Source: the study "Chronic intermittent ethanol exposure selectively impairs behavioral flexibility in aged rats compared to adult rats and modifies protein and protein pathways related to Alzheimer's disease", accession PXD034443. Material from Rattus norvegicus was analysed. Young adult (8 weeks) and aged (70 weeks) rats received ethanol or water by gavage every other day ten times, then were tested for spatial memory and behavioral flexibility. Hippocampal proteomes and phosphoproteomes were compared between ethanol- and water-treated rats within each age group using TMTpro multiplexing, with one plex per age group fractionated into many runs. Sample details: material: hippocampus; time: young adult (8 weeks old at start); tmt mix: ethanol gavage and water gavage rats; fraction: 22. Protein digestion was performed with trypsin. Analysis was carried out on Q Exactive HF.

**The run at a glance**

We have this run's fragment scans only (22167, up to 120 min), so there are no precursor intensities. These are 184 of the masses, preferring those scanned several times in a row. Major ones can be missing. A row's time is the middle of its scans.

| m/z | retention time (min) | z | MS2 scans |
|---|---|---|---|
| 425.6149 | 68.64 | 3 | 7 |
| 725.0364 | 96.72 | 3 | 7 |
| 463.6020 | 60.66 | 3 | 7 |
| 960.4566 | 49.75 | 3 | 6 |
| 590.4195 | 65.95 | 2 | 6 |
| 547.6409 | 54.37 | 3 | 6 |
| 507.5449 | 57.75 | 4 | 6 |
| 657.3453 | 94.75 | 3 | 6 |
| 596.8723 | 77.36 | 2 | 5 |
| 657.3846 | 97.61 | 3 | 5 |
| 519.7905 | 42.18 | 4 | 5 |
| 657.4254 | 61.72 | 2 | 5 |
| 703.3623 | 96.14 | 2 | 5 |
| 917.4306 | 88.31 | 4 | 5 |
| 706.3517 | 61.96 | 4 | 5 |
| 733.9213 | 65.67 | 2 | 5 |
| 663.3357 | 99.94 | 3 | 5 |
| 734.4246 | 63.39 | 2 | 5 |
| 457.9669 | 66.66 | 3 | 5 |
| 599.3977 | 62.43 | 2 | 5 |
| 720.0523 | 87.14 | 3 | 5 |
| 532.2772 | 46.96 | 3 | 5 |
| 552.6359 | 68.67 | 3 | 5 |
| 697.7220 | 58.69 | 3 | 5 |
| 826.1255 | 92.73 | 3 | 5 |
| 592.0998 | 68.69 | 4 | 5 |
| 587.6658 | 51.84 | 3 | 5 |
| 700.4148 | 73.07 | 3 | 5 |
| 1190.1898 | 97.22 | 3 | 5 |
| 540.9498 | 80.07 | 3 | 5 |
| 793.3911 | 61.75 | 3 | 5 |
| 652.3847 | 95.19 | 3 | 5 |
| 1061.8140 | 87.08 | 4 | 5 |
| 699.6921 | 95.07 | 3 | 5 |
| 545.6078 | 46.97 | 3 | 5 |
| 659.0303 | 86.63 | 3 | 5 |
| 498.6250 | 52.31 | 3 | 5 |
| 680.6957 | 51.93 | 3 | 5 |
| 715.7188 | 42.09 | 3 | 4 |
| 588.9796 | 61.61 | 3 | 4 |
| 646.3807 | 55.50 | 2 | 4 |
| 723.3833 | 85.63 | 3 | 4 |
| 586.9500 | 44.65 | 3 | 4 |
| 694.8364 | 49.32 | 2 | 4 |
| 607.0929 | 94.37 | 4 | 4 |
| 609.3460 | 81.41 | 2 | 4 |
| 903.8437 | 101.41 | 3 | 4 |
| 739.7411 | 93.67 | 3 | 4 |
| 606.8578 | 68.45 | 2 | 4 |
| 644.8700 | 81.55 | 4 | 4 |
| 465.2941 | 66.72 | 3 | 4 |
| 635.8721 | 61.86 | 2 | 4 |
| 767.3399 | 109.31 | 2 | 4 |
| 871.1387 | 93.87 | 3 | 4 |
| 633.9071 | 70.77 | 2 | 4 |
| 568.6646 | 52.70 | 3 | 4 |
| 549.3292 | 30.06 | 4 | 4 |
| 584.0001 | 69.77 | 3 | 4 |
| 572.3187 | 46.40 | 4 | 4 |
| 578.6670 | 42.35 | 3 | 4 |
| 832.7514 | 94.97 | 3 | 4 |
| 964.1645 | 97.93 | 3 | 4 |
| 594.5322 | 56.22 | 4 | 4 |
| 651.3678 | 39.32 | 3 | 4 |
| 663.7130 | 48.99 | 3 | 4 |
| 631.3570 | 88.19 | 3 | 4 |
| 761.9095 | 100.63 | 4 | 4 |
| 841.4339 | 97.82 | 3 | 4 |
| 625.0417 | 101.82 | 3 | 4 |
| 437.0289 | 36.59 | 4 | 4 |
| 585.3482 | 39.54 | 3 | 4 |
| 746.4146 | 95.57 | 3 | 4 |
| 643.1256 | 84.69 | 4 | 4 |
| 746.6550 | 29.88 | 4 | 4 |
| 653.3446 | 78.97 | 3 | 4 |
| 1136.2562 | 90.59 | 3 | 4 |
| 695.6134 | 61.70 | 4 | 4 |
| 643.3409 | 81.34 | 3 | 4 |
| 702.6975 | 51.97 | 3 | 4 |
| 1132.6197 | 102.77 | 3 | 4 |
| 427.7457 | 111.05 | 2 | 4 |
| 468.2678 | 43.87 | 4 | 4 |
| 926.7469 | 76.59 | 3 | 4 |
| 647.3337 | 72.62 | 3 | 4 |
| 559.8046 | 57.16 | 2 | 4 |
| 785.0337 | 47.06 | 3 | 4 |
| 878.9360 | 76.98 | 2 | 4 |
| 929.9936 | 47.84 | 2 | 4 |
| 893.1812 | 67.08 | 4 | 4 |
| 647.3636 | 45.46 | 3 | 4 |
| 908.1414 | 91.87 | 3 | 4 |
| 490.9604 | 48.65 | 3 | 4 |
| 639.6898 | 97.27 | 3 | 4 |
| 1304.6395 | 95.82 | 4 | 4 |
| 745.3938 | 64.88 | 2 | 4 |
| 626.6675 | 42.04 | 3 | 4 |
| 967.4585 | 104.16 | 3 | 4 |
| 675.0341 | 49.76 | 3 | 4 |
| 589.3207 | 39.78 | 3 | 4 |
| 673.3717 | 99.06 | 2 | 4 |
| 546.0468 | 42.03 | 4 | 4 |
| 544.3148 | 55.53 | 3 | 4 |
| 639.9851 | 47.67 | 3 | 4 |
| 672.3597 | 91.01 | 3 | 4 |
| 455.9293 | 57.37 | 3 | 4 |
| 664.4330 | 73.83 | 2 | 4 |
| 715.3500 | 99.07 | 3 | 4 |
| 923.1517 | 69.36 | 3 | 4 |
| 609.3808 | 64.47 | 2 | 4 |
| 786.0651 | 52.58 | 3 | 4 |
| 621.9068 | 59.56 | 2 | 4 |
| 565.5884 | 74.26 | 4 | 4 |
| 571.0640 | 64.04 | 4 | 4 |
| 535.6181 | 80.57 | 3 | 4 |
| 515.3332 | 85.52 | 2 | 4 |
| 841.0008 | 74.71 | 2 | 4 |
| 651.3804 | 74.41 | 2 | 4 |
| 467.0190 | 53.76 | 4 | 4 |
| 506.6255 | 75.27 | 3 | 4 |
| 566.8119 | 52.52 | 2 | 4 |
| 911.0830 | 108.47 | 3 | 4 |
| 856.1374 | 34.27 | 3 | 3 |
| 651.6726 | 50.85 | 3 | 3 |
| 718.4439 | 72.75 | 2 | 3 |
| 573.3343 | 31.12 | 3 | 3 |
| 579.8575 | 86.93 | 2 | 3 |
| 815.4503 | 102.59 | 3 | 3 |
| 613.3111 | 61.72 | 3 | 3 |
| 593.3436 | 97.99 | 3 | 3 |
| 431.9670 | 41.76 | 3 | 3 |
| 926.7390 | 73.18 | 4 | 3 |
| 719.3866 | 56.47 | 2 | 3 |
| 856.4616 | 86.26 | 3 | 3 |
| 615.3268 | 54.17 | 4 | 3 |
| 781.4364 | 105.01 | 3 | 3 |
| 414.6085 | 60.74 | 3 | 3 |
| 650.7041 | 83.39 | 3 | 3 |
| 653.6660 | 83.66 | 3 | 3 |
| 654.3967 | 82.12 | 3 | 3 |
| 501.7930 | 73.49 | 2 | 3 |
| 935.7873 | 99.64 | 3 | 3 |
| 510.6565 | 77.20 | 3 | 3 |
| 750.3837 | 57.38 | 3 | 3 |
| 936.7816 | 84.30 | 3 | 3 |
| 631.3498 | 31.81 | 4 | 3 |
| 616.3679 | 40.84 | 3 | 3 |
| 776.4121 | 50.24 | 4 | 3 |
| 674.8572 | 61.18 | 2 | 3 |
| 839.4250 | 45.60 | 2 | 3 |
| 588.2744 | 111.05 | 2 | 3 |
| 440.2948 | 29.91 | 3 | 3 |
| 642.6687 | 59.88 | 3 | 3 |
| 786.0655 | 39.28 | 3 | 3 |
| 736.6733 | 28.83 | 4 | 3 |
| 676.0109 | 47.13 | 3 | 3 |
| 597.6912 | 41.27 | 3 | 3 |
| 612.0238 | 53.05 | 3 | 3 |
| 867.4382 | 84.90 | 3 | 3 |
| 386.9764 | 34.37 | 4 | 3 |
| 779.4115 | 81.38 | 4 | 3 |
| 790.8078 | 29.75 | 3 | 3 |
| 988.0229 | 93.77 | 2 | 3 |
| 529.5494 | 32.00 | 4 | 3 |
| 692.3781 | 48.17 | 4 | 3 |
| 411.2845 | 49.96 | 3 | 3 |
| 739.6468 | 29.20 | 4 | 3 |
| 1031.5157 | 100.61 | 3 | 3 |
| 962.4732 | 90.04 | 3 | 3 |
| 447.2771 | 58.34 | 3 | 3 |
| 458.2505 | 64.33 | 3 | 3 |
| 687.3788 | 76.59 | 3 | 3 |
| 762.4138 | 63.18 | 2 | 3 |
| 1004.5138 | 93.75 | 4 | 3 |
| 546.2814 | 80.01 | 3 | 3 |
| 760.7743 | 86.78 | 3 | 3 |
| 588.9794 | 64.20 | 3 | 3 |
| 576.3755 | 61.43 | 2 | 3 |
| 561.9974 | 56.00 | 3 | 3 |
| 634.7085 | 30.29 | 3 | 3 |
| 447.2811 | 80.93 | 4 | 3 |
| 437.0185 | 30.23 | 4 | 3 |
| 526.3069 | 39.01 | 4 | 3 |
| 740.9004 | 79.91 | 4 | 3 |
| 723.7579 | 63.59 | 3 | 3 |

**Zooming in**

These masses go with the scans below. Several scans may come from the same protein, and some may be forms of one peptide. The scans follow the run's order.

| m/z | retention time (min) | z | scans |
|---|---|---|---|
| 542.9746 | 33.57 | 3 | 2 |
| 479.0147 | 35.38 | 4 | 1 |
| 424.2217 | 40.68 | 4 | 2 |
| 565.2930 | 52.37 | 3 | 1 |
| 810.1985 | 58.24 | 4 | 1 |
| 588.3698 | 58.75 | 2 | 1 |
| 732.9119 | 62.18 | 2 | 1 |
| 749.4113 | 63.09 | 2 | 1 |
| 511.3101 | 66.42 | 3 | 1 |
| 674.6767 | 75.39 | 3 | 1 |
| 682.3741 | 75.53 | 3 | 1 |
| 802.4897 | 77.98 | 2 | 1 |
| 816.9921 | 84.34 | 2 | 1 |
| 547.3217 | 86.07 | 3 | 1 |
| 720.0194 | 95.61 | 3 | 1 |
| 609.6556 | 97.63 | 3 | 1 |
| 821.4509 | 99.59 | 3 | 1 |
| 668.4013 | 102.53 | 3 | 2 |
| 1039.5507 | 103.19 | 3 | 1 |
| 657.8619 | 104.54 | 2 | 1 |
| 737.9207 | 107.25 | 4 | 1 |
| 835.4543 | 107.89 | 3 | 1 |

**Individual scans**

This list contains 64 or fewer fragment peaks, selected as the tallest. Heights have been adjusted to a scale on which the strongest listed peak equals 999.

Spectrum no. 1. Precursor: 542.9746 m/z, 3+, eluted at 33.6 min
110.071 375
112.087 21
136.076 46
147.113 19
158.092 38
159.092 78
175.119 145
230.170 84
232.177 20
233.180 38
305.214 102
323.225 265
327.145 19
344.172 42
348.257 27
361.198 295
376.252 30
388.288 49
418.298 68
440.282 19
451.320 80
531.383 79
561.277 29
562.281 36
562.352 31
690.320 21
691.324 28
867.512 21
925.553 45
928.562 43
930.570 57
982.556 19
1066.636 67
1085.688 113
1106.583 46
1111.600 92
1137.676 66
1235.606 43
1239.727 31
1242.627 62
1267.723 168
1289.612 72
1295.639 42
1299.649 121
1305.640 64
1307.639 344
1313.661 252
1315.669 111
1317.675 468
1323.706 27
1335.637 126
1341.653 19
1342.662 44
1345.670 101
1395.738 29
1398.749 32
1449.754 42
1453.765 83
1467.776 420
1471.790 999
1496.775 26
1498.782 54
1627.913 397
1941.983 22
Proposed peptide: [TMTpro]-AK[TMTpro]EEAEWR
Chance of being right: 90%
Protein: Oxysterol-binding protein (Osbpl2, A6KMB6)
Ions assigned: {"y2": 361.198, "y1": 175.119, "tag ion": 305.214, "imm(W)": 159.092, "b4": 1066.636, "b5": 1137.676, "y2-NH3": 344.172, "y1-NH3": 158.092, "b1": 376.252, "y4": 561.277, "a1": 348.257, "y5": 690.320, "imm(R-NH3)": 112.087}

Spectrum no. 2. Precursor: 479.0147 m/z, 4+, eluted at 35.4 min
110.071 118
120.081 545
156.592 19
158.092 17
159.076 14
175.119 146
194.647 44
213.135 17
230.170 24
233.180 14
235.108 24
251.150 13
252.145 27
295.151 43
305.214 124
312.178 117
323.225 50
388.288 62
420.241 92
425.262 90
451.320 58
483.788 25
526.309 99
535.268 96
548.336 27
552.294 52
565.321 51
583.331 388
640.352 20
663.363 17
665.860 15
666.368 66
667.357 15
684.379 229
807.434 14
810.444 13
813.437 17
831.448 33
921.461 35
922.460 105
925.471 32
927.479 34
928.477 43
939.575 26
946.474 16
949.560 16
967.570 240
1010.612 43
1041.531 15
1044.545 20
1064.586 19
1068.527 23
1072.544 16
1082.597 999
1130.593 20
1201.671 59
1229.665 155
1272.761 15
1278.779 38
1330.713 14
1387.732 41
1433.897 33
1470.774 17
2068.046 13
Proposed peptide: [TMTpro]-DDK[TMTpro]DFTGTIHR
Chance of being right: 99%
Protein: Potassium voltage-gated channel subfamily A member 1 (Kcna1, P10499)
Ions assigned: {"b4": 1082.597, "imm(F)": 120.081, "y5": 583.331, "b3": 967.570, "y6": 684.379, "b5": 1229.665, "y1": 175.119, "tag ion": 305.214, "imm(H)": 110.071, "y2": 312.178, "y4": 526.309, "b2": 535.268, "b1": 420.241, "y3": 425.262, "y6-H2O": 666.368, "a5": 1201.671, "y5-H2O": 565.321, "y2-NH3": 295.151, "b7": 1387.732, "y7": 831.448, "internal-DK[TMTpro]": 548.336, "a3": 939.575, "y2²⁺": 156.592, "b4-H2O": 1064.586, "y7-H2O": 813.437, "y1-NH3": 158.092, "y3²⁺": 213.135, "b8-H2O": 1470.774, "internal-DK[TMTpro]D": 663.363, "b3-H2O": 949.560, "y8": 946.474, "y6-NH3": 667.357, "b6²⁺": 665.860, "internal-TG": 159.076, "b6": 1330.713, "internal-IH": 251.150}

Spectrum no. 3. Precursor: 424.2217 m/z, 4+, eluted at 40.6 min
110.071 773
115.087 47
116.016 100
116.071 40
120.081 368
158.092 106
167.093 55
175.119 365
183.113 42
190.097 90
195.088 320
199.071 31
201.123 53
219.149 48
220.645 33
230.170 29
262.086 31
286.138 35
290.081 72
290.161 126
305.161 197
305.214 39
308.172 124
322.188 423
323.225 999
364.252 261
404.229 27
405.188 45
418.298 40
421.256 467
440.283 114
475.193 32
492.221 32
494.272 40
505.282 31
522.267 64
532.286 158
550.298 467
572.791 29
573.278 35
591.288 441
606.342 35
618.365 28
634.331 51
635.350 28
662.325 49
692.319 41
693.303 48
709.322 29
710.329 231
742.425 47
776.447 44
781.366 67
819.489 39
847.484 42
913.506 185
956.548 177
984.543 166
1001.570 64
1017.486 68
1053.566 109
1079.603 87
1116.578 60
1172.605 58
Proposed peptide: [TMTpro]-HGLDVSAC[Carbamidomethyl]EVFR
Chance of being right: 99%
Protein: Coronin (Coro2b, F1LMV9)
Ions assigned: {"imm(H)": 110.071, "y4": 550.298, "y3": 421.256, "y2": 322.188, "imm(F)": 120.081, "y1": 175.119, "y5": 710.329, "y2-NH3": 305.161, "b6": 913.506, "a7": 956.548, "b7": 984.543, "y4-H2O": 532.286, "y1-NH3": 158.092, "internal-C[Carbamidomethyl]E": 290.081, "y6": 781.366, "y5-NH3": 693.303, "y5-H2O": 692.319, "tag ion": 305.214, "internal-GLD": 286.138, "internal-C[Carbamidomethyl]E-CO": 262.086, "b8²⁺": 572.791, "y3-NH3": 404.229}

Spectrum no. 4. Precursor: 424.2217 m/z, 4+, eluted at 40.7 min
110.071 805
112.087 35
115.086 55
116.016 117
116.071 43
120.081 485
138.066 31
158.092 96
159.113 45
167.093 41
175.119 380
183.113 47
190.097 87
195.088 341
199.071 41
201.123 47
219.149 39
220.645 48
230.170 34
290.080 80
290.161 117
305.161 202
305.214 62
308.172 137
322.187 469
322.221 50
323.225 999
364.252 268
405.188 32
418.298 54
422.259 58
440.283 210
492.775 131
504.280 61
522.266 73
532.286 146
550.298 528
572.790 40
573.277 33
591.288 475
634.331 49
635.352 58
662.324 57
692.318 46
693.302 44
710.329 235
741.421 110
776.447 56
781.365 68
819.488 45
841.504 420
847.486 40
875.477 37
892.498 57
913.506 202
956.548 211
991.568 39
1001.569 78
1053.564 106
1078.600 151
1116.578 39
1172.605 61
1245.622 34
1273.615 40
Same precursor as scan 3 and at about the same time. Shared peaks include scan 3's b6, b8²⁺, y1, y2, y4, y5 and y6.
Proposed peptide: [TMTpro]-HGLDVSAC[Carbamidomethyl]EVFR
Chance of being right: 99%
Protein: Coronin (Coro2b, F1LMV9)
Ions assigned: {"imm(H)": 110.071, "y4": 550.298, "imm(F)": 120.081, "y2": 322.187, "y1": 175.119, "y5": 710.329, "b6": 913.506, "y2-NH3": 305.161, "y4-H2O": 532.286, "b7²⁺": 492.775, "y1-NH3": 158.092, "internal-C[Carbamidomethyl]E": 290.080, "y6": 781.365, "tag ion": 305.214, "y5-H2O": 692.318, "y5-NH3": 693.302, "b9": 1273.615, "b8²⁺": 572.790, "imm(R-NH3)": 112.087, "a9": 1245.622}

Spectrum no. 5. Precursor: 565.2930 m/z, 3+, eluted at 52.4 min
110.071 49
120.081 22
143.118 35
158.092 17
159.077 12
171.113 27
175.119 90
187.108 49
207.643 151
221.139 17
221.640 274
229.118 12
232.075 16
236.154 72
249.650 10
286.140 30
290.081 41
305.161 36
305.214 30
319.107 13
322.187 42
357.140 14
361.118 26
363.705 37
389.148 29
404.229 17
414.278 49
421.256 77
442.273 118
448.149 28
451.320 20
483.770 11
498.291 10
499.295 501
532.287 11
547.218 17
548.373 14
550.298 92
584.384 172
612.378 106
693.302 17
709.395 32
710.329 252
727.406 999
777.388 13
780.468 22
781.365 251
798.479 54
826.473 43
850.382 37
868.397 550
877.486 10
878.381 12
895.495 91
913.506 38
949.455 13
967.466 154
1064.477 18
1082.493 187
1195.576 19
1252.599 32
The same neutral mass as scan 3, at another charge, but 12 min later. Recurring here: that scan's b6, y1, y2, y3, y4, y5 and y6.
Proposed peptide: [TMTpro]-HGLDVSAC[Carbamidomethyl]EVFR
Chance of being right: 99%
Protein: Coronin (Coro2b, F1LMV9)
Ions assigned: {"b4": 727.406, "y7": 868.397, "b2": 499.295, "b1²⁺": 221.640, "y5": 710.329, "y6": 781.365, "y9": 1082.493, "a3": 584.384, "y8": 967.466, "b1": 442.273, "b3": 612.378, "y4": 550.298, "b6-H2O": 895.495, "y1": 175.119, "y3": 421.256, "a5": 798.479, "internal-VS": 187.108, "a1": 414.278, "imm(H)": 110.071, "b5": 826.473, "y2": 322.187, "internal-C[Carbamidomethyl]E": 290.081, "b6": 913.506, "y7-H2O": 850.382, "y2-NH3": 305.161, "internal-GL-CO": 143.118, "y11": 1252.599, "b4-H2O": 709.395, "tag ion": 305.214, "internal-GLD": 286.140, "internal-C[Carbamidomethyl]EV": 389.148, "internal-SAC[Carbamidomethyl]E": 448.149, "internal-GL": 171.113, "internal-AC[Carbamidomethyl]E": 361.118, "imm(F)": 120.081, "y10": 1195.576, "y9-H2O": 1064.477, "y5-NH3": 693.302, "y3-NH3": 404.229, "y1-NH3": 158.092, "internal-AC[Carbamidomethyl]": 232.075, "internal-SAC[Carbamidomethyl]": 319.107, "y8-H2O": 949.455, "internal-LD": 229.118, "internal-SA": 159.077, "b7-H2O²⁺": 483.770, "y4-H2O": 532.287}

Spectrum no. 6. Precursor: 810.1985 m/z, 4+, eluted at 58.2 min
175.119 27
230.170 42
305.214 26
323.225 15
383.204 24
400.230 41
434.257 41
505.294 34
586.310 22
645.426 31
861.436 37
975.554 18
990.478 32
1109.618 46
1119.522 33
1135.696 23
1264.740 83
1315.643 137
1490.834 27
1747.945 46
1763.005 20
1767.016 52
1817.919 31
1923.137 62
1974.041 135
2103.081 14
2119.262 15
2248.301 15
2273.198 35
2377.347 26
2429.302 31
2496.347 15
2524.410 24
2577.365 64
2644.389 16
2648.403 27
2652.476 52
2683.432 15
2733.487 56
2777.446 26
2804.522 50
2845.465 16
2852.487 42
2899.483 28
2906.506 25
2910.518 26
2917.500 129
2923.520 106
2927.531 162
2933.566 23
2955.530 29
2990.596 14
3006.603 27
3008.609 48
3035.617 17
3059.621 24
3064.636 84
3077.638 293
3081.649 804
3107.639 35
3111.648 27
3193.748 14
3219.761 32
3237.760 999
Proposed peptide: [TMTpro]-EAPTK[TMTpro]EPEK[TMTpro]PVEEFQWPQR
Chance of being right: 99%
Protein: Human immunodeficiency virus type I enhancer-binding protein 2 homolog (Hivep2, Q00900)
Ions assigned: {"prec": 3237.760, "y10": 1315.643, "y13": 1974.041, "b6": 1264.740, "b9": 1923.137, "y17": 2733.487, "b15": 2652.476, "y18": 2804.522, "y11": 1747.945, "y3": 400.230, "b1": 434.257, "y6": 861.436, "b2": 505.294, "y8": 1119.522, "y7": 990.478, "y1": 175.119, "b8": 1490.834, "b13": 2377.347, "tag ion": 305.214, "y3-NH3": 383.204, "b14": 2524.410, "b5": 1135.696, "y4": 586.310, "b12": 2248.301, "b11": 2119.262, "y14": 2103.081}

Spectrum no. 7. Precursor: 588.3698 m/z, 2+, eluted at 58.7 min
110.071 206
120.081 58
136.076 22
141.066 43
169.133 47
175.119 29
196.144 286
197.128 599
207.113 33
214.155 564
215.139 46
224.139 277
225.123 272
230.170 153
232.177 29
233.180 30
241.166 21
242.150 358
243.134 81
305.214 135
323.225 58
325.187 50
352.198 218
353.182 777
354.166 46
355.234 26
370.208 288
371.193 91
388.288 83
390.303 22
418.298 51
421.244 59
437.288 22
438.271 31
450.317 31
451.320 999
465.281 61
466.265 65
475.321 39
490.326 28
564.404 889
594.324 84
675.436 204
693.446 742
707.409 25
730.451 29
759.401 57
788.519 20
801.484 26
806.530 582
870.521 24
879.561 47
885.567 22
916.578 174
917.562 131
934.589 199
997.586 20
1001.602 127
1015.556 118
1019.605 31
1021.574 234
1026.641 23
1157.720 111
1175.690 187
Proposed peptide: QLQLELK[TMTpro]
Chance of being right: 99%
Protein: Coronin (Coro2b, F1LMV9)
Ions assigned: {"y1": 451.320, "y2": 564.404, "b3-NH3": 353.182, "y3": 693.446, "y4": 806.530, "a2": 214.155, "b2": 242.150, "b3": 370.208, "b2-H2O": 224.139, "b2-NH3": 225.123, "b3-H2O": 352.198, "y3-H2O": 675.436, "y5": 934.589, "y5-H2O": 916.578, "tag ion": 305.214, "y5-NH3": 917.562, "internal-QLE": 371.193, "b5-H2O": 594.324, "internal-LE": 243.134, "b4-NH3": 466.265, "b4-H2O": 465.281, "internal-LE-CO": 215.139, "internal-LQL": 355.234, "b6-H2O": 707.409, "y4-H2O": 788.519}

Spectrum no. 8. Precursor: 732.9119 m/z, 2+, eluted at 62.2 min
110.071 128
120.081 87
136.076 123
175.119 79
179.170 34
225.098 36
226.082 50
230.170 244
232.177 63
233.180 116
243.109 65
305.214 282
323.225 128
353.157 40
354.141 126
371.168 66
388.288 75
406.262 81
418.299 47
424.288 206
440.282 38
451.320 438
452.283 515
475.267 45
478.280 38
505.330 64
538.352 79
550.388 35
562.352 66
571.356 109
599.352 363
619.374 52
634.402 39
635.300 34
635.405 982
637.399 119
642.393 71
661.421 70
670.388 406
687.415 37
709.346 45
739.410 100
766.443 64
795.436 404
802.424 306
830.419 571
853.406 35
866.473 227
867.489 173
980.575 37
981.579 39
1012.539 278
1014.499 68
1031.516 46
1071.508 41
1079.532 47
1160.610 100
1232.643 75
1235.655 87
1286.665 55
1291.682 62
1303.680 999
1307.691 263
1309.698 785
Proposed peptide: [TMTpro]-FFAC[Carbamidomethyl]PSK[TMTpro]
Chance of being right: 99%
Protein: Potassium voltage-gated channel subfamily A member 1 (Kcna1, P10499) (or a close relative)
Ions assigned: {"y3": 635.405, "b4": 830.419, "b1": 452.283, "y1": 451.320, "b3": 670.388, "y4": 795.436, "b2": 599.352, "a4": 802.424, "tag ion": 305.214, "y5": 866.473, "a1": 424.288, "a2": 571.356, "imm(F)": 120.081, "y2": 538.352, "a3": 642.393, "b6": 1014.499}

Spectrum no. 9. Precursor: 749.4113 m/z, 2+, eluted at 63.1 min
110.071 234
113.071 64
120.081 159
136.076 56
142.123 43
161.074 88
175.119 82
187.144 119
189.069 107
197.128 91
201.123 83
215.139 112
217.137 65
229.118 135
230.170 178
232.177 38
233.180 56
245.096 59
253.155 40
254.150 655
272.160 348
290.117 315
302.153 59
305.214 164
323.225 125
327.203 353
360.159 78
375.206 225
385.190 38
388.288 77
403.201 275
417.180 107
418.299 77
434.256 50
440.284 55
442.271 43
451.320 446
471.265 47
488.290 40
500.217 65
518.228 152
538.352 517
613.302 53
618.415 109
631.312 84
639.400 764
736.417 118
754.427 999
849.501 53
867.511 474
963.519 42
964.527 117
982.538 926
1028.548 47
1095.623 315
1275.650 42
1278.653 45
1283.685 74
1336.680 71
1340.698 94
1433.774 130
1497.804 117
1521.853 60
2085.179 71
Proposed peptide: ITGMIDLDTSK[TMTpro]
Chance of being right: 99%
Protein: Oxysterol-binding protein (Osbpl2, A6KMB6)
Ions assigned: {"y4": 754.427, "y6": 982.538, "y3": 639.400, "b3-H2O": 254.150, "y2": 538.352, "y5": 867.511, "y1": 451.320, "b3": 272.160, "y7": 1095.623, "internal-TGM": 290.117, "b4": 403.201, "a4": 375.206, "tag ion": 305.214, "internal-ID": 229.118, "a2": 187.144, "y4-H2O": 736.417, "y6-H2O": 964.527, "b2": 215.139, "internal-GMID": 417.180, "internal-GM": 189.069, "b2-H2O": 197.128, "internal-GM-CO": 161.074, "b6": 631.312, "internal-ID-CO": 201.123, "internal-MID": 360.159, "y9": 1283.685, "internal-GMI": 302.153, "y5-H2O": 849.501, "b6-H2O": 613.302, "y5²⁺": 434.256, "b4-H2O": 385.190}

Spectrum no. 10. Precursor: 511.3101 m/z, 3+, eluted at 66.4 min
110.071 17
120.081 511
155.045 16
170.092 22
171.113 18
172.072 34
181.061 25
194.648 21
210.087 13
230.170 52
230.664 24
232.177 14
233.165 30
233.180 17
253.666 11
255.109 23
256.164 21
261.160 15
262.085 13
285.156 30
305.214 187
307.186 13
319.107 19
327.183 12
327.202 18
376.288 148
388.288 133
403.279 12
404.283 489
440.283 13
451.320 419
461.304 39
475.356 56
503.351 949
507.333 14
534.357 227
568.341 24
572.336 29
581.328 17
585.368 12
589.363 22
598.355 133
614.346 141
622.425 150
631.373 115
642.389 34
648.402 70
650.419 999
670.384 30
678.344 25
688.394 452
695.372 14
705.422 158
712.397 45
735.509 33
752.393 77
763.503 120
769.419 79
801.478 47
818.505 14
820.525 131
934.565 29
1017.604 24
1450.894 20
Proposed peptide: [TMTpro]-VVFLGNM[Oxidation]K[TMTpro]
Chance of being right: 99%
Protein: Coronin (Coro2b, F1LMV9)
Ions assigned: {"b3": 650.419, "b2": 503.351, "imm(F)": 120.081, "b1": 404.283, "y1": 451.320, "y2-CH4SO": 534.357, "tag ion": 305.214, "y4-CH4SO": 705.422, "a3": 622.425, "a1": 376.288, "y2": 598.355, "b5": 820.525, "b4": 763.503, "y4": 769.419, "y4-NH3": 752.393, "y3-CH4SO": 648.402, "a2": 475.356, "y3": 712.397, "internal-GN": 172.072, "a4": 735.509, "internal-FL-CO": 233.165, "internal-LGN": 285.156, "b6": 934.565, "b7-CH4SO": 1017.604, "internal-GNM[Oxidation]": 319.107, "internal-LG": 171.113, "y2-NH3": 581.328, "internal-FL": 261.160, "y5-CH4SO": 818.505, "y3-NH3": 695.372, "internal-NM[Oxidation]": 262.085}

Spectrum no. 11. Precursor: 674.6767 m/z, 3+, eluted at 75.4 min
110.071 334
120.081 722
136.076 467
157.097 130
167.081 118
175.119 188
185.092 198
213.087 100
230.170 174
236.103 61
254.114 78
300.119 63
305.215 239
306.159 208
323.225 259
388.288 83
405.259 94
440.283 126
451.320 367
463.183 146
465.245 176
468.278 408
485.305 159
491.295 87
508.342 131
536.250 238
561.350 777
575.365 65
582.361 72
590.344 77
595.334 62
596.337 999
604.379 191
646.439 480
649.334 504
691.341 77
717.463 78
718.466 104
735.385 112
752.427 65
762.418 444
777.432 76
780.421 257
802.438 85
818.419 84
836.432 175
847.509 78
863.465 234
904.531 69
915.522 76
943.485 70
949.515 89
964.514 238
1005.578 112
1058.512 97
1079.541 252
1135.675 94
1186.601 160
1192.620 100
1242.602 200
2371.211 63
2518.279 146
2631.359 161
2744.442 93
Proposed peptide: [TMTpro]-YQPSYDTTILTEMR
Chance of being right: 99%
Protein: Upstream-binding protein 1 (Ubp1, A0A8I6GFC7)
Ions assigned: {"b2": 596.337, "y5": 649.334, "imm(Y)": 136.076, "y6": 762.418, "b1": 468.278, "b4": 780.421, "y9": 1079.541, "tag ion": 305.215, "y8": 964.514, "y4": 536.250, "y7": 863.465, "y2": 306.159, "y10": 1242.602, "y1": 175.119, "internal-PSYD": 463.183, "a1": 440.283, "b6": 1058.512, "b5": 943.485, "a4": 752.427}

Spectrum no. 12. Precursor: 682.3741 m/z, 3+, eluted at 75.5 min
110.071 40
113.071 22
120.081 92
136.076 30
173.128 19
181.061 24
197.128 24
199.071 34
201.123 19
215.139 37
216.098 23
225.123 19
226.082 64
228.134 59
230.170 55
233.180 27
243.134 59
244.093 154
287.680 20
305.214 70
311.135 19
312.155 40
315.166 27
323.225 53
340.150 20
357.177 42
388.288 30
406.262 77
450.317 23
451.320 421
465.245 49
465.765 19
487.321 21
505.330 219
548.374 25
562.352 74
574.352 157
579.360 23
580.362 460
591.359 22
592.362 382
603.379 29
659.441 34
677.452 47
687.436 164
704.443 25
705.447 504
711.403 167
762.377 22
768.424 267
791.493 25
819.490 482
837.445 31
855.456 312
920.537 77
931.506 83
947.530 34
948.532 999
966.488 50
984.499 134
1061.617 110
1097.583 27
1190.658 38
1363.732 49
Proposed peptide: [TMTpro]-TVSLNELESGMEK[TMTpro]
Chance of being right: 99%
Protein: Oxysterol-binding protein (Osbpl2, A6KMB6)
Ions assigned: {"b6": 948.532, "b4": 705.447, "b5": 819.490, "y2": 580.362, "y1": 451.320, "b3": 592.362, "y5": 855.456, "y4": 768.424, "b2": 505.330, "y3": 711.403, "b4-H2O": 687.436, "b3-H2O": 574.352, "internal-NE": 244.093, "y6": 984.499, "b7": 1061.617, "b6-NH3": 931.506, "b1": 406.262, "a6": 920.537, "y2-H2O": 562.352, "tag ion": 305.214, "internal-NE-H2O": 226.082, "internal-LN": 228.134, "internal-EL": 243.134, "y6-H2O": 966.488, "a4": 677.452, "internal-LNE": 357.177, "b8": 1190.658, "internal-EL-CO": 215.139, "y5-H2O": 837.445, "internal-SLN": 315.166, "y7": 1097.583, "a5": 791.493, "internal-NE-CO": 216.098, "y11-NH3²⁺": 762.377, "b2-H2O": 487.321, "internal-SL": 201.123, "internal-EL-H2O": 225.123, "internal-SL-CO": 173.128}

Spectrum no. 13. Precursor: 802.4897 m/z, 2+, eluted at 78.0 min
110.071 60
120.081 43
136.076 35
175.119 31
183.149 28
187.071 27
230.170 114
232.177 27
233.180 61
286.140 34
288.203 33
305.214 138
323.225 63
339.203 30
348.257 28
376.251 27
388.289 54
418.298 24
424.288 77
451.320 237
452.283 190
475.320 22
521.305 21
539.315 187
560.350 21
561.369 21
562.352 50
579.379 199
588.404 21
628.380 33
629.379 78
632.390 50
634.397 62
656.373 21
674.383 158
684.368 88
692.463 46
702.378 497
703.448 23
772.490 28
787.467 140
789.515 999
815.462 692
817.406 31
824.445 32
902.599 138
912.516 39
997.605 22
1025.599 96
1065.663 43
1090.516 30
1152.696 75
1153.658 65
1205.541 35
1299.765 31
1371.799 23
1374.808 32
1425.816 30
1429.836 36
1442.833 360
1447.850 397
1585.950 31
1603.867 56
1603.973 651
Proposed peptide: [TMTpro]-FSYLPIQK[TMTpro]
Chance of being right: 99%
Protein: Integrin subunit alpha 6 (Itga6, A0ABK0LL92)
Ions assigned: {"y4": 789.515, "b4": 815.462, "prec": 1603.973, "b3": 702.378, "y1": 451.320, "y2": 579.379, "b1": 452.283, "b2": 539.315, "a3": 674.383, "a4": 787.467, "y5": 902.599, "tag ion": 305.214, "b6": 1025.599, "b3-H2O": 684.368, "a1": 424.288, "y7": 1152.696, "b7": 1153.658, "y2-NH3": 562.352, "y3": 692.463, "y6": 1065.663, "imm(F)": 120.081, "b5": 912.516, "imm(Y)": 136.076, "internal-PIQ": 339.203, "y4-NH3": 772.490, "a6": 997.605, "b2-H2O": 521.305, "y2-H2O": 561.369}

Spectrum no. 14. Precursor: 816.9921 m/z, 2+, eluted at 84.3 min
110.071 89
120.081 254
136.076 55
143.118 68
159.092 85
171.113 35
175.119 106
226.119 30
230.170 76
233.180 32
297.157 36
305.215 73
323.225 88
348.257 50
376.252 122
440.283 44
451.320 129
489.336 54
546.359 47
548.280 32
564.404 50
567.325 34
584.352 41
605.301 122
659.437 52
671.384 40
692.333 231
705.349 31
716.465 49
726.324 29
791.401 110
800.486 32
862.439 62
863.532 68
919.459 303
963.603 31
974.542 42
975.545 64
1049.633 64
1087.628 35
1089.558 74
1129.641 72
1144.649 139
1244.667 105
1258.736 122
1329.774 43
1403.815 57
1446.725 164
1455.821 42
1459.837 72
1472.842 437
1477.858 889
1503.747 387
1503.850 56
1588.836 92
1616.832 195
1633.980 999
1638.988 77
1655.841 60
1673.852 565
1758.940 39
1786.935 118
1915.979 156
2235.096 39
Proposed peptide: [TMTpro]-ALGLGFVSPAQLR
Chance of being right: 90%
Protein: ATP synthase mitochondrial F1 complex assembly factor 1 (Predicted), isoform CRA_a (Atpaf1, A6JZ48)
Ions assigned: {"imm(F)": 120.081, "y11": 1144.649, "b1": 376.252, "y1": 175.119, "tag ion": 305.215, "b6": 863.532, "b8": 1049.633, "b2": 489.336, "b4": 659.437, "a1": 348.257, "b5": 716.465, "b3": 546.359, "y9": 974.542, "y5": 584.352, "y6": 671.384, "y10": 1087.628, "y5-NH3": 567.325}

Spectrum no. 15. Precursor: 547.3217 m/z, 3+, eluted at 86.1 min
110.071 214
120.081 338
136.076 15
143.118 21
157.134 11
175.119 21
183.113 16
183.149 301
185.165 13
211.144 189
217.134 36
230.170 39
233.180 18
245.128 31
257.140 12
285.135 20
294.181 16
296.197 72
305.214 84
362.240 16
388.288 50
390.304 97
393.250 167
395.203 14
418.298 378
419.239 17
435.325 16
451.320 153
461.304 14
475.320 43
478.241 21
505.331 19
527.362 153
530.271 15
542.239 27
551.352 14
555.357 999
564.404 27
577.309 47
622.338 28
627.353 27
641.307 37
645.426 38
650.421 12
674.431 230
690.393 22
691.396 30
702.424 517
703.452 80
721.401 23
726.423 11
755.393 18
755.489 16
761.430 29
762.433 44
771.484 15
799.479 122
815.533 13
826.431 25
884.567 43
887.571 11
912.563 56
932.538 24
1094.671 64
Proposed peptide: [TMTpro]-GLAVGIALVM[Oxidation]YGR
Chance of being right: 90%
Protein: 26S proteasome non-ATPase regulatory subunit 1 (Psmd1, O88761)
Ions assigned: {"tag ion": 305.214, "y5-CH4SO": 577.309, "b2": 475.320, "b4": 645.426, "y5": 641.307, "y7-CH4SO": 761.430, "y4": 542.239, "y6-CH4SO": 690.393, "y1": 175.119, "y4-CH4SO": 478.241, "b1": 362.240, "imm(Y)": 136.076, "y3": 395.203, "b6": 815.533}

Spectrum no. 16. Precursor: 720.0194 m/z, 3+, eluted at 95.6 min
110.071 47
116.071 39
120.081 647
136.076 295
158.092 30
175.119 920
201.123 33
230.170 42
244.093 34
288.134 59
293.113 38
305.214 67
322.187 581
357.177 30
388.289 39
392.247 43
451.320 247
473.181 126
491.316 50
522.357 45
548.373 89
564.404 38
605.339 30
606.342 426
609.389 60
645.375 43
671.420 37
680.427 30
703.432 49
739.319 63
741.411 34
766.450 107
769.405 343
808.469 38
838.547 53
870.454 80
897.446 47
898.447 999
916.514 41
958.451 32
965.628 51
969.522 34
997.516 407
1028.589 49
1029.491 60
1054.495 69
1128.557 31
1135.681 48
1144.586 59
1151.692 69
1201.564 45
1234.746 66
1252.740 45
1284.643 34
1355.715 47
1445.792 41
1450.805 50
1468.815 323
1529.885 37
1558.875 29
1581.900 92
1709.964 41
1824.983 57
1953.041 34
Proposed peptide: [TMTpro]-SVDYEVFGTVQGVC[Trioxidation]FR
Chance of being right: 90%
Protein: Acylphosphatase-2 (Acyp2, P35745)
Ions assigned: {"b5": 898.447, "y1": 175.119, "imm(F)": 120.081, "y2": 322.187, "b3": 606.342, "b6": 997.516, "b4": 769.405, "imm(Y)": 136.076, "y3": 473.181, "a5": 870.454, "tag ion": 305.214, "b7": 1144.586, "b2": 491.316, "b1": 392.247, "internal-YE": 293.113, "b9-H2O": 1284.643, "a6": 969.522, "a4": 741.411, "internal-TV": 201.123, "y1-NH3": 158.092}

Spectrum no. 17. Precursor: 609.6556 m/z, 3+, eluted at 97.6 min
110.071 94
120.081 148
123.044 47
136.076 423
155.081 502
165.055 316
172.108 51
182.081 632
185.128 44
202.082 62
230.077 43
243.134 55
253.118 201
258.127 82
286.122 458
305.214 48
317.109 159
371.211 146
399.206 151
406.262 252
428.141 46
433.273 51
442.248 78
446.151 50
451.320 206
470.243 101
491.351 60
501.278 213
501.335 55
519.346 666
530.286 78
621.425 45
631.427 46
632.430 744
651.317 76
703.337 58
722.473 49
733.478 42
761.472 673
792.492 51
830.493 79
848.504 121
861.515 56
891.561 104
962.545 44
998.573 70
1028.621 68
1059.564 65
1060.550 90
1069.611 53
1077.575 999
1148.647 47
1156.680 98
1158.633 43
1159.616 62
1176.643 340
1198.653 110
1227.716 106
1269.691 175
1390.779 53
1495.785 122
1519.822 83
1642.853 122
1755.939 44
Proposed peptide: [TMTpro]-TILESNDVPGMLAY
Chance of being right: 99%
Protein: 26S proteasome non-ATPase regulatory subunit 1 (Psmd1, O88761)
Ions assigned: {"b7": 1077.575, "b3": 632.430, "b4": 761.472, "b2": 519.346, "y1": 182.081, "internal-PG": 155.081, "internal-PGM": 286.122, "imm(Y)": 136.076, "b8": 1176.643, "b1": 406.262, "y2": 253.118, "internal-SND": 317.109, "internal-PGML": 399.206, "b5": 848.504, "internal-PGMLA": 470.243, "b7-NH3": 1060.550, "b5-H2O": 830.493, "y6": 651.317, "b7-H2O": 1059.564, "b8-NH3": 1159.616, "internal-SN": 202.082, "a2": 491.351, "internal-LE": 243.134, "b2-H2O": 501.335, "internal-ESND": 446.151, "tag ion": 305.214, "a8": 1148.647, "b6": 962.545, "internal-LA": 185.128, "internal-ND": 230.077, "b8-H2O": 1158.633, "a4": 733.478}

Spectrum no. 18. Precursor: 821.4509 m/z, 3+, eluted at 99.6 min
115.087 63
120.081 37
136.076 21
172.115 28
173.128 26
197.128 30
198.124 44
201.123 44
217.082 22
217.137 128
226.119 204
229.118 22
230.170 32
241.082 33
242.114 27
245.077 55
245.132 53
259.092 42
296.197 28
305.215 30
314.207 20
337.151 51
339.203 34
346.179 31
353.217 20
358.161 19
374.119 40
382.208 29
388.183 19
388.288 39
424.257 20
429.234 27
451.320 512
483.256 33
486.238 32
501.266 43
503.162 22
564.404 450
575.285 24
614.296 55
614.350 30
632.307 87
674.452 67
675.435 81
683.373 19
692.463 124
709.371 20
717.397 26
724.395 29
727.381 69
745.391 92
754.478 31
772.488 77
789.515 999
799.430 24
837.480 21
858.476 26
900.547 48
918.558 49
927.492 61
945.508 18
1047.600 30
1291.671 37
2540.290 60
Proposed peptide: MITSAAGIISLLDEEEPQLK[TMTpro]
Chance of being right: 99%
Protein: 26S proteasome non-ATPase regulatory subunit 1 (Psmd1, O88761)
Ions assigned: {"y4": 789.515, "y1": 451.320, "y2": 564.404, "internal-PQ": 226.119, "a2": 217.137, "y3": 692.463, "b8": 745.391, "b7": 632.307, "y3-NH3": 675.435, "y4-NH3": 772.488, "b8-H2O": 727.381, "y3-H2O": 674.452, "b10-H2O": 927.492, "b7-H2O": 614.296, "internal-DE": 245.077, "b2": 245.132, "y5": 918.558, "y5-H2O": 900.547, "internal-IS": 201.123, "internal-PQ-CO": 198.124, "internal-EE": 259.092, "internal-DEE": 374.119, "y8": 1291.671, "internal-PQL": 339.203, "internal-EE-H2O": 241.082, "b5-H2O": 486.238, "b3": 346.179, "y6": 1047.600, "tag ion": 305.215, "internal-IIS-H2O": 296.197, "internal-SLLD": 429.234, "a8": 717.397, "internal-IS-CO": 173.128, "b9": 858.476, "b6": 575.285, "internal-DE-CO": 217.082, "internal-LD": 229.118, "internal-DEEE": 503.162, "internal-IIS": 314.207, "internal-LDE": 358.161, "b10": 945.508}

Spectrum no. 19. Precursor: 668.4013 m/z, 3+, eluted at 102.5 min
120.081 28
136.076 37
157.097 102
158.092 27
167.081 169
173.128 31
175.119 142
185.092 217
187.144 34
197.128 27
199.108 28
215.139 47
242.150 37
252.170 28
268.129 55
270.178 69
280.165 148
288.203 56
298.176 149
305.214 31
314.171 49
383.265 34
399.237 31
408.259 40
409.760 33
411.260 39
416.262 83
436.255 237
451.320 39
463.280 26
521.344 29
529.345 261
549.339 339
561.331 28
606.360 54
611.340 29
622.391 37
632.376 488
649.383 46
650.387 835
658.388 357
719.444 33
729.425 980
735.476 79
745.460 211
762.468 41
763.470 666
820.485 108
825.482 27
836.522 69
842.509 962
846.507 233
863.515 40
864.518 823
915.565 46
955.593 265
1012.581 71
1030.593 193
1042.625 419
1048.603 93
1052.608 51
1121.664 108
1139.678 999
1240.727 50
Proposed peptide: [TMTpro]-MLTLTPSILAELQLR
Chance of being right: 99%
Protein: Serine protease HTRA2, mitochondrial (Htra2, F7FLZ6)
Ions assigned: {"y10": 1139.678, "y6": 729.425, "y7": 842.509, "b3": 650.387, "b5": 864.518, "b4": 763.470, "b3-H2O": 632.376, "y9": 1042.625, "y5": 658.388, "b2": 549.339, "y8": 955.593, "y4": 529.345, "b1": 436.255, "b5-H2O": 846.507, "internal-PS": 185.092, "b4-H2O": 745.460, "b7-H2O": 1030.593, "internal-PS-H2O": 167.081, "internal-PSI": 298.176, "internal-PSI-H2O": 280.165, "y1": 175.119, "y10-H2O": 1121.664, "internal-PS-CO": 157.097, "b7": 1048.603, "y3": 416.262, "a4": 735.476, "a5": 836.522, "y2": 288.203, "y11": 1240.727, "internal-LAE": 314.171, "internal-LT": 215.139, "a1": 408.259, "internal-PSIL": 411.260, "a3": 622.391, "internal-LQ": 242.150, "internal-LT-CO": 187.144, "tag ion": 305.214, "y3-NH3": 399.237, "a2": 521.344, "internal-PSILAE": 611.340, "internal-TP": 199.108, "internal-LT-H2O": 197.128, "y1-NH3": 158.092, "y7-NH3": 825.482}

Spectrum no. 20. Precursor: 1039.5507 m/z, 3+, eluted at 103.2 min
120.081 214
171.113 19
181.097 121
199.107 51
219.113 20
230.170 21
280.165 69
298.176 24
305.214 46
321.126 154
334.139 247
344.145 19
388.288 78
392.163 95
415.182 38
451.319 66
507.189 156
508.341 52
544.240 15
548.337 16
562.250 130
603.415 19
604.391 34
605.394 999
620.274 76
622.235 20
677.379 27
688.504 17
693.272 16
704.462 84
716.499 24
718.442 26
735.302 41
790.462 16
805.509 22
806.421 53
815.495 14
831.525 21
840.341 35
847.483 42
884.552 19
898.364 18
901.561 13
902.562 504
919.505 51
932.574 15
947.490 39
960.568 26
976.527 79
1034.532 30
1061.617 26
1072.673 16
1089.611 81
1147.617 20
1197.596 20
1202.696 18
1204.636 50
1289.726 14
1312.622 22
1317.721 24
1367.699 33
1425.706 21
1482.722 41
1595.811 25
Proposed peptide: [Acetyl]-MFADLDYDIEEDK[TMTpro]LGIPTVPGK[TMTpro]
Chance of being right: 99%
Protein: PRKCA-binding protein (Pick1, Q9EP80)
Ions assigned: {"y3": 605.394, "y6": 902.562, "internal-FAD": 334.139, "imm(F)": 120.081, "b4": 507.189, "b2": 321.126, "internal-PT-H2O": 181.097, "b3": 392.163, "y4": 704.462, "b5": 620.274, "internal-PTV-H2O": 280.165, "y1": 451.319, "internal-EEDK[TMTpro]": 806.421, "y2": 508.341, "internal-PT": 199.107, "tag ion": 305.214, "b6": 735.302, "internal-ADLD": 415.182, "internal-EDK[TMTpro]": 677.379, "internal-DK[TMTpro]LG": 718.442, "internal-K[TMTpro]LGI": 716.499, "internal-PTV": 298.176, "y5": 805.509, "internal-FA": 219.113, "internal-K[TMTpro]LG": 603.415, "internal-LG": 171.113, "y6-H2O": 884.552, "internal-DLD": 344.145, "b7": 898.364, "internal-DK[TMTpro]": 548.337, "y8": 1072.673, "internal-EDK[TMTpro]L": 790.462}

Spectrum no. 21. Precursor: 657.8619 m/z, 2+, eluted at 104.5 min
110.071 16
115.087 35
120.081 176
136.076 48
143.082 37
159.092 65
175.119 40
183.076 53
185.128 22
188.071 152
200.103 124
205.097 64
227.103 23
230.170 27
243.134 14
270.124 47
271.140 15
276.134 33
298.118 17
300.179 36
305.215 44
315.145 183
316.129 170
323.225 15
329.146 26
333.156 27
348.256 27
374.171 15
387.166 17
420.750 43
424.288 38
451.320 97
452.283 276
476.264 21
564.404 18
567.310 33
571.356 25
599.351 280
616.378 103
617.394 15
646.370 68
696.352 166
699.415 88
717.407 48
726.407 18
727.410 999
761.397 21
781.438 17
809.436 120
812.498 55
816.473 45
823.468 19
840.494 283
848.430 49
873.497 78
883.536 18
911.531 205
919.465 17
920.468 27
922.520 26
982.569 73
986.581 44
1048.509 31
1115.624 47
Proposed peptide: [TMTpro]-FFQLAAQW
Chance of being right: 99%
Protein: Phosphofurin acidic cluster sorting protein 1 (Pacs1, O88588)
Ions assigned: {"b3": 727.410, "b4": 840.494, "b2": 599.351, "b1": 452.283, "b5": 911.531, "y2-H2O": 315.145, "imm(F)": 120.081, "y2-NH3": 316.129, "internal-AQ": 200.103, "a3": 699.415, "b6": 982.569, "imm(W)": 159.092, "y1": 205.097, "a4": 812.498, "tag ion": 305.215, "a1": 424.288, "internal-AA": 143.082, "internal-AA-CO": 115.087, "internal-FQ": 276.134, "y2": 333.156, "a2": 571.356, "internal-LA": 185.128, "b4-NH3": 823.468, "a5": 883.536, "y3-NH3": 387.166, "internal-AAQ": 271.140}

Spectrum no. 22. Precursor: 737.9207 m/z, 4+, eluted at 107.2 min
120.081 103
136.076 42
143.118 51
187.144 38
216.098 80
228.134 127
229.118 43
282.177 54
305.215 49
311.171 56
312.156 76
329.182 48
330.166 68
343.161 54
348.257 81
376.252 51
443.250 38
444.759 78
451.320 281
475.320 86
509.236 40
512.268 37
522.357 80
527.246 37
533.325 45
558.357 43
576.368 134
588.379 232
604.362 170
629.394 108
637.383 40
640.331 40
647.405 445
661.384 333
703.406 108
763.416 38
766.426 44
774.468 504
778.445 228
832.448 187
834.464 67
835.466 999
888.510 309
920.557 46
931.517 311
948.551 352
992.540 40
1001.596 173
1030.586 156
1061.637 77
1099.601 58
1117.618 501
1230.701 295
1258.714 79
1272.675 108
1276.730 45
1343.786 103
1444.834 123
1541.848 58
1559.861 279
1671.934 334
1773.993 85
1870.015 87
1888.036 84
Proposed peptide: [TMTpro]-AVTAMGILNTIDTLLSVVEDHK[TMTpro]
Chance of being right: 99%
Protein: Importin 7 (Predicted), isoform CRA_c (Ipo7, A6I801)
Ions assigned: {"b6": 835.466, "y7": 1117.618, "b4": 647.405, "b7": 948.551, "y5": 931.517, "y8": 1230.701, "y1": 451.320, "y11": 1559.861, "y2": 588.379, "b5": 778.445, "y4": 832.448, "y6": 1030.586, "b3": 576.368, "internal-LN": 228.134, "y10": 1444.834, "y3": 703.406, "b4-H2O": 629.394, "y9": 1343.786, "y14-H2O": 1870.015, "b2": 475.320, "y13": 1773.993, "y14": 1888.036, "a1": 348.257, "internal-NT": 216.098, "b10-H2O": 1258.714, "b8": 1061.637, "internal-TID-H2O": 312.156, "internal-TID": 330.166, "y7-H2O": 1099.601, "y11-H2O": 1541.848, "internal-LNT-H2O": 311.171, "b1": 376.252, "tag ion": 305.215, "internal-LNT": 329.182, "a7": 920.557, "b10": 1276.730, "b3-H2O": 558.357, "internal-ID": 229.118, "internal-IDTL": 443.250}

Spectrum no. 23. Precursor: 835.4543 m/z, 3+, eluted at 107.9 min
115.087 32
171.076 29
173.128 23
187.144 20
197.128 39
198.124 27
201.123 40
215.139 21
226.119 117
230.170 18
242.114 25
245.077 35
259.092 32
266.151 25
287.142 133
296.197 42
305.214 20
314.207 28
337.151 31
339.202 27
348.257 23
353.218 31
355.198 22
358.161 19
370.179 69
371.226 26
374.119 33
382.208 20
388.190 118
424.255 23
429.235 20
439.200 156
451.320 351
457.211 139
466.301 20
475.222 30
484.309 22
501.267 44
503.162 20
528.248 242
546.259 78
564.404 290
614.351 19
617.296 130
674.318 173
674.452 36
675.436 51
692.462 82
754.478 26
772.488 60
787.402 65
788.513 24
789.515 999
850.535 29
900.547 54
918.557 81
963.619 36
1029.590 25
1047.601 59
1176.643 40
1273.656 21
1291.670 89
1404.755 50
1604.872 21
Relative to scan 18, this peptide measures about 42.01 Da heavier. Recurring here: that scan's y1, y2, y3, y4, y5, y6 and y8. Moved by the same mass: scan 18's b2 to 287.142, b3 to 388.190, b6 to 617.296, b7 to 674.318, b8 to 787.402.
Proposed peptide: [Acetyl]-MITSAAGIISLLDEEEPQLK[TMTpro]
Chance of being right: 99%
Protein: 26S proteasome non-ATPase regulatory subunit 1 (Psmd1, O88761)
Ions assigned: {"y4": 789.515, "y1": 451.320, "y2": 564.404, "b5-H2O": 528.248, "b7": 674.318, "b4-H2O": 457.211, "b2": 287.142, "b6": 617.296, "b3": 388.190, "internal-PQ": 226.119, "y8": 1291.670, "y3": 692.462, "y5": 918.557, "b5": 546.259, "b3-H2O": 370.179, "b8": 787.402, "y4-NH3": 772.488, "y6": 1047.601, "y5-H2O": 900.547, "y3-NH3": 675.436, "y9": 1404.755, "internal-IIS-H2O": 296.197, "internal-IS": 201.123, "y7": 1176.643, "internal-IT-H2O": 197.128, "y3-H2O": 674.452, "internal-DE": 245.077, "internal-DEE": 374.119, "internal-EE": 259.092, "b4": 475.222, "internal-IIS": 314.207, "internal-PQ-CO": 198.124, "internal-PQL": 339.202, "internal-GIIS": 371.226, "y6-H2O": 1029.590, "internal-IS-CO": 173.128, "y8-H2O": 1273.656, "y11": 1604.872, "internal-IT": 215.139, "internal-DEEE": 503.162, "internal-SLLD": 429.235, "tag ion": 305.214, "internal-IT-CO": 187.144, "internal-LDE": 358.161}

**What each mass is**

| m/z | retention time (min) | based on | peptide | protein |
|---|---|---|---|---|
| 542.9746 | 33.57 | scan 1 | [TMTpro]-AK[TMTpro]EEAEWR | Osbpl2 |
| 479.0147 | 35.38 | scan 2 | [TMTpro]-DDK[TMTpro]DFTGTIHR | Kcna1 |
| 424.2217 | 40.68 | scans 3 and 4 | [TMTpro]-HGLDVSAC[Carbamidomethyl]EVFR | Coro2b |
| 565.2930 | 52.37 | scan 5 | [TMTpro]-HGLDVSAC[Carbamidomethyl]EVFR | Coro2b |
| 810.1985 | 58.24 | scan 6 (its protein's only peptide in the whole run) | [TMTpro]-EAPTK[TMTpro]EPEK[TMTpro]PVEEFQWPQR | Hivep2 (rests on one peptide) |
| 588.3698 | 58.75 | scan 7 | QLQLELK[TMTpro] | Coro2b |
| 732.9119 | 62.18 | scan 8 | [TMTpro]-FFAC[Carbamidomethyl]PSK[TMTpro] | Kcna1 (or a close relative) |
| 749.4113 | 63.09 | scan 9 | ITGMIDLDTSK[TMTpro] | Osbpl2 |
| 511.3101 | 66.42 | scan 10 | [TMTpro]-VVFLGNM[Oxidation]K[TMTpro] | Coro2b |
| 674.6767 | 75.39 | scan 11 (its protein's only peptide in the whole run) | [TMTpro]-YQPSYDTTILTEMR | Ubp1 (rests on one peptide) |
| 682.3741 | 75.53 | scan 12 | [TMTpro]-TVSLNELESGMEK[TMTpro] | Osbpl2 |
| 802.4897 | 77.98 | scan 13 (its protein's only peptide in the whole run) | [TMTpro]-FSYLPIQK[TMTpro] | Itga6 (rests on one peptide) |
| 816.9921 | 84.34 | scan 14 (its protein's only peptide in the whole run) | [TMTpro]-ALGLGFVSPAQLR | Atpaf1 (rests on one peptide) |
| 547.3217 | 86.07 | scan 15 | [TMTpro]-GLAVGIALVM[Oxidation]YGR | Psmd1 |
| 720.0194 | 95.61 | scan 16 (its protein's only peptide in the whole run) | [TMTpro]-SVDYEVFGTVQGVC[Trioxidation]FR | Acyp2 (rests on one peptide) |
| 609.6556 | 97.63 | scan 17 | [TMTpro]-TILESNDVPGMLAY | Psmd1 |
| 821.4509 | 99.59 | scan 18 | MITSAAGIISLLDEEEPQLK[TMTpro] | Psmd1 |
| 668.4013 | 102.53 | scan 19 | [TMTpro]-MLTLTPSILAELQLR | Htra2 |
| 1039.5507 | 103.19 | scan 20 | [Acetyl]-MFADLDYDIEEDK[TMTpro]LGIPTVPGK[TMTpro] | Pick1 |
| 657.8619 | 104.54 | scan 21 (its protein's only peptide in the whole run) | [TMTpro]-FFQLAAQW | Pacs1 (rests on one peptide) |
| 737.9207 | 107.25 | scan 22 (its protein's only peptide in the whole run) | [TMTpro]-AVTAMGILNTIDTLLSVVEDHK[TMTpro] | Ipo7 (rests on one peptide) |
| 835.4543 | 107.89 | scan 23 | [Acetyl]-MITSAAGIISLLDEEEPQLK[TMTpro] | Psmd1 |

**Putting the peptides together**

- Scans 1, 9 and 12: 3 peptides of Oxysterol-binding protein (Osbpl2, A6KMB6). These scans cover residues 29-39, 386-398 and 441-448 of its 483 residues.
- Scans 2 and 8: 2 peptides of Potassium voltage-gated channel subfamily A member 1 (Kcna1, P10499). These scans cover residues 194-204 and 240-246 of its 495 residues. 1 of the peptides could also come from a close relative.
- Scans 3, 4, 5, 7 and 10: 3 peptides of Coronin (Coro2b, F1LMV9). These scans cover residues 228-235, 328-339 and 465-471 of its 480 residues.
- Scans 15, 17, 18 and 23: 3 peptides of 26S proteasome non-ATPase regulatory subunit 1 (Psmd1, O88761). These scans cover residues 1-20, 166-179 and 547-559 of its 953 residues.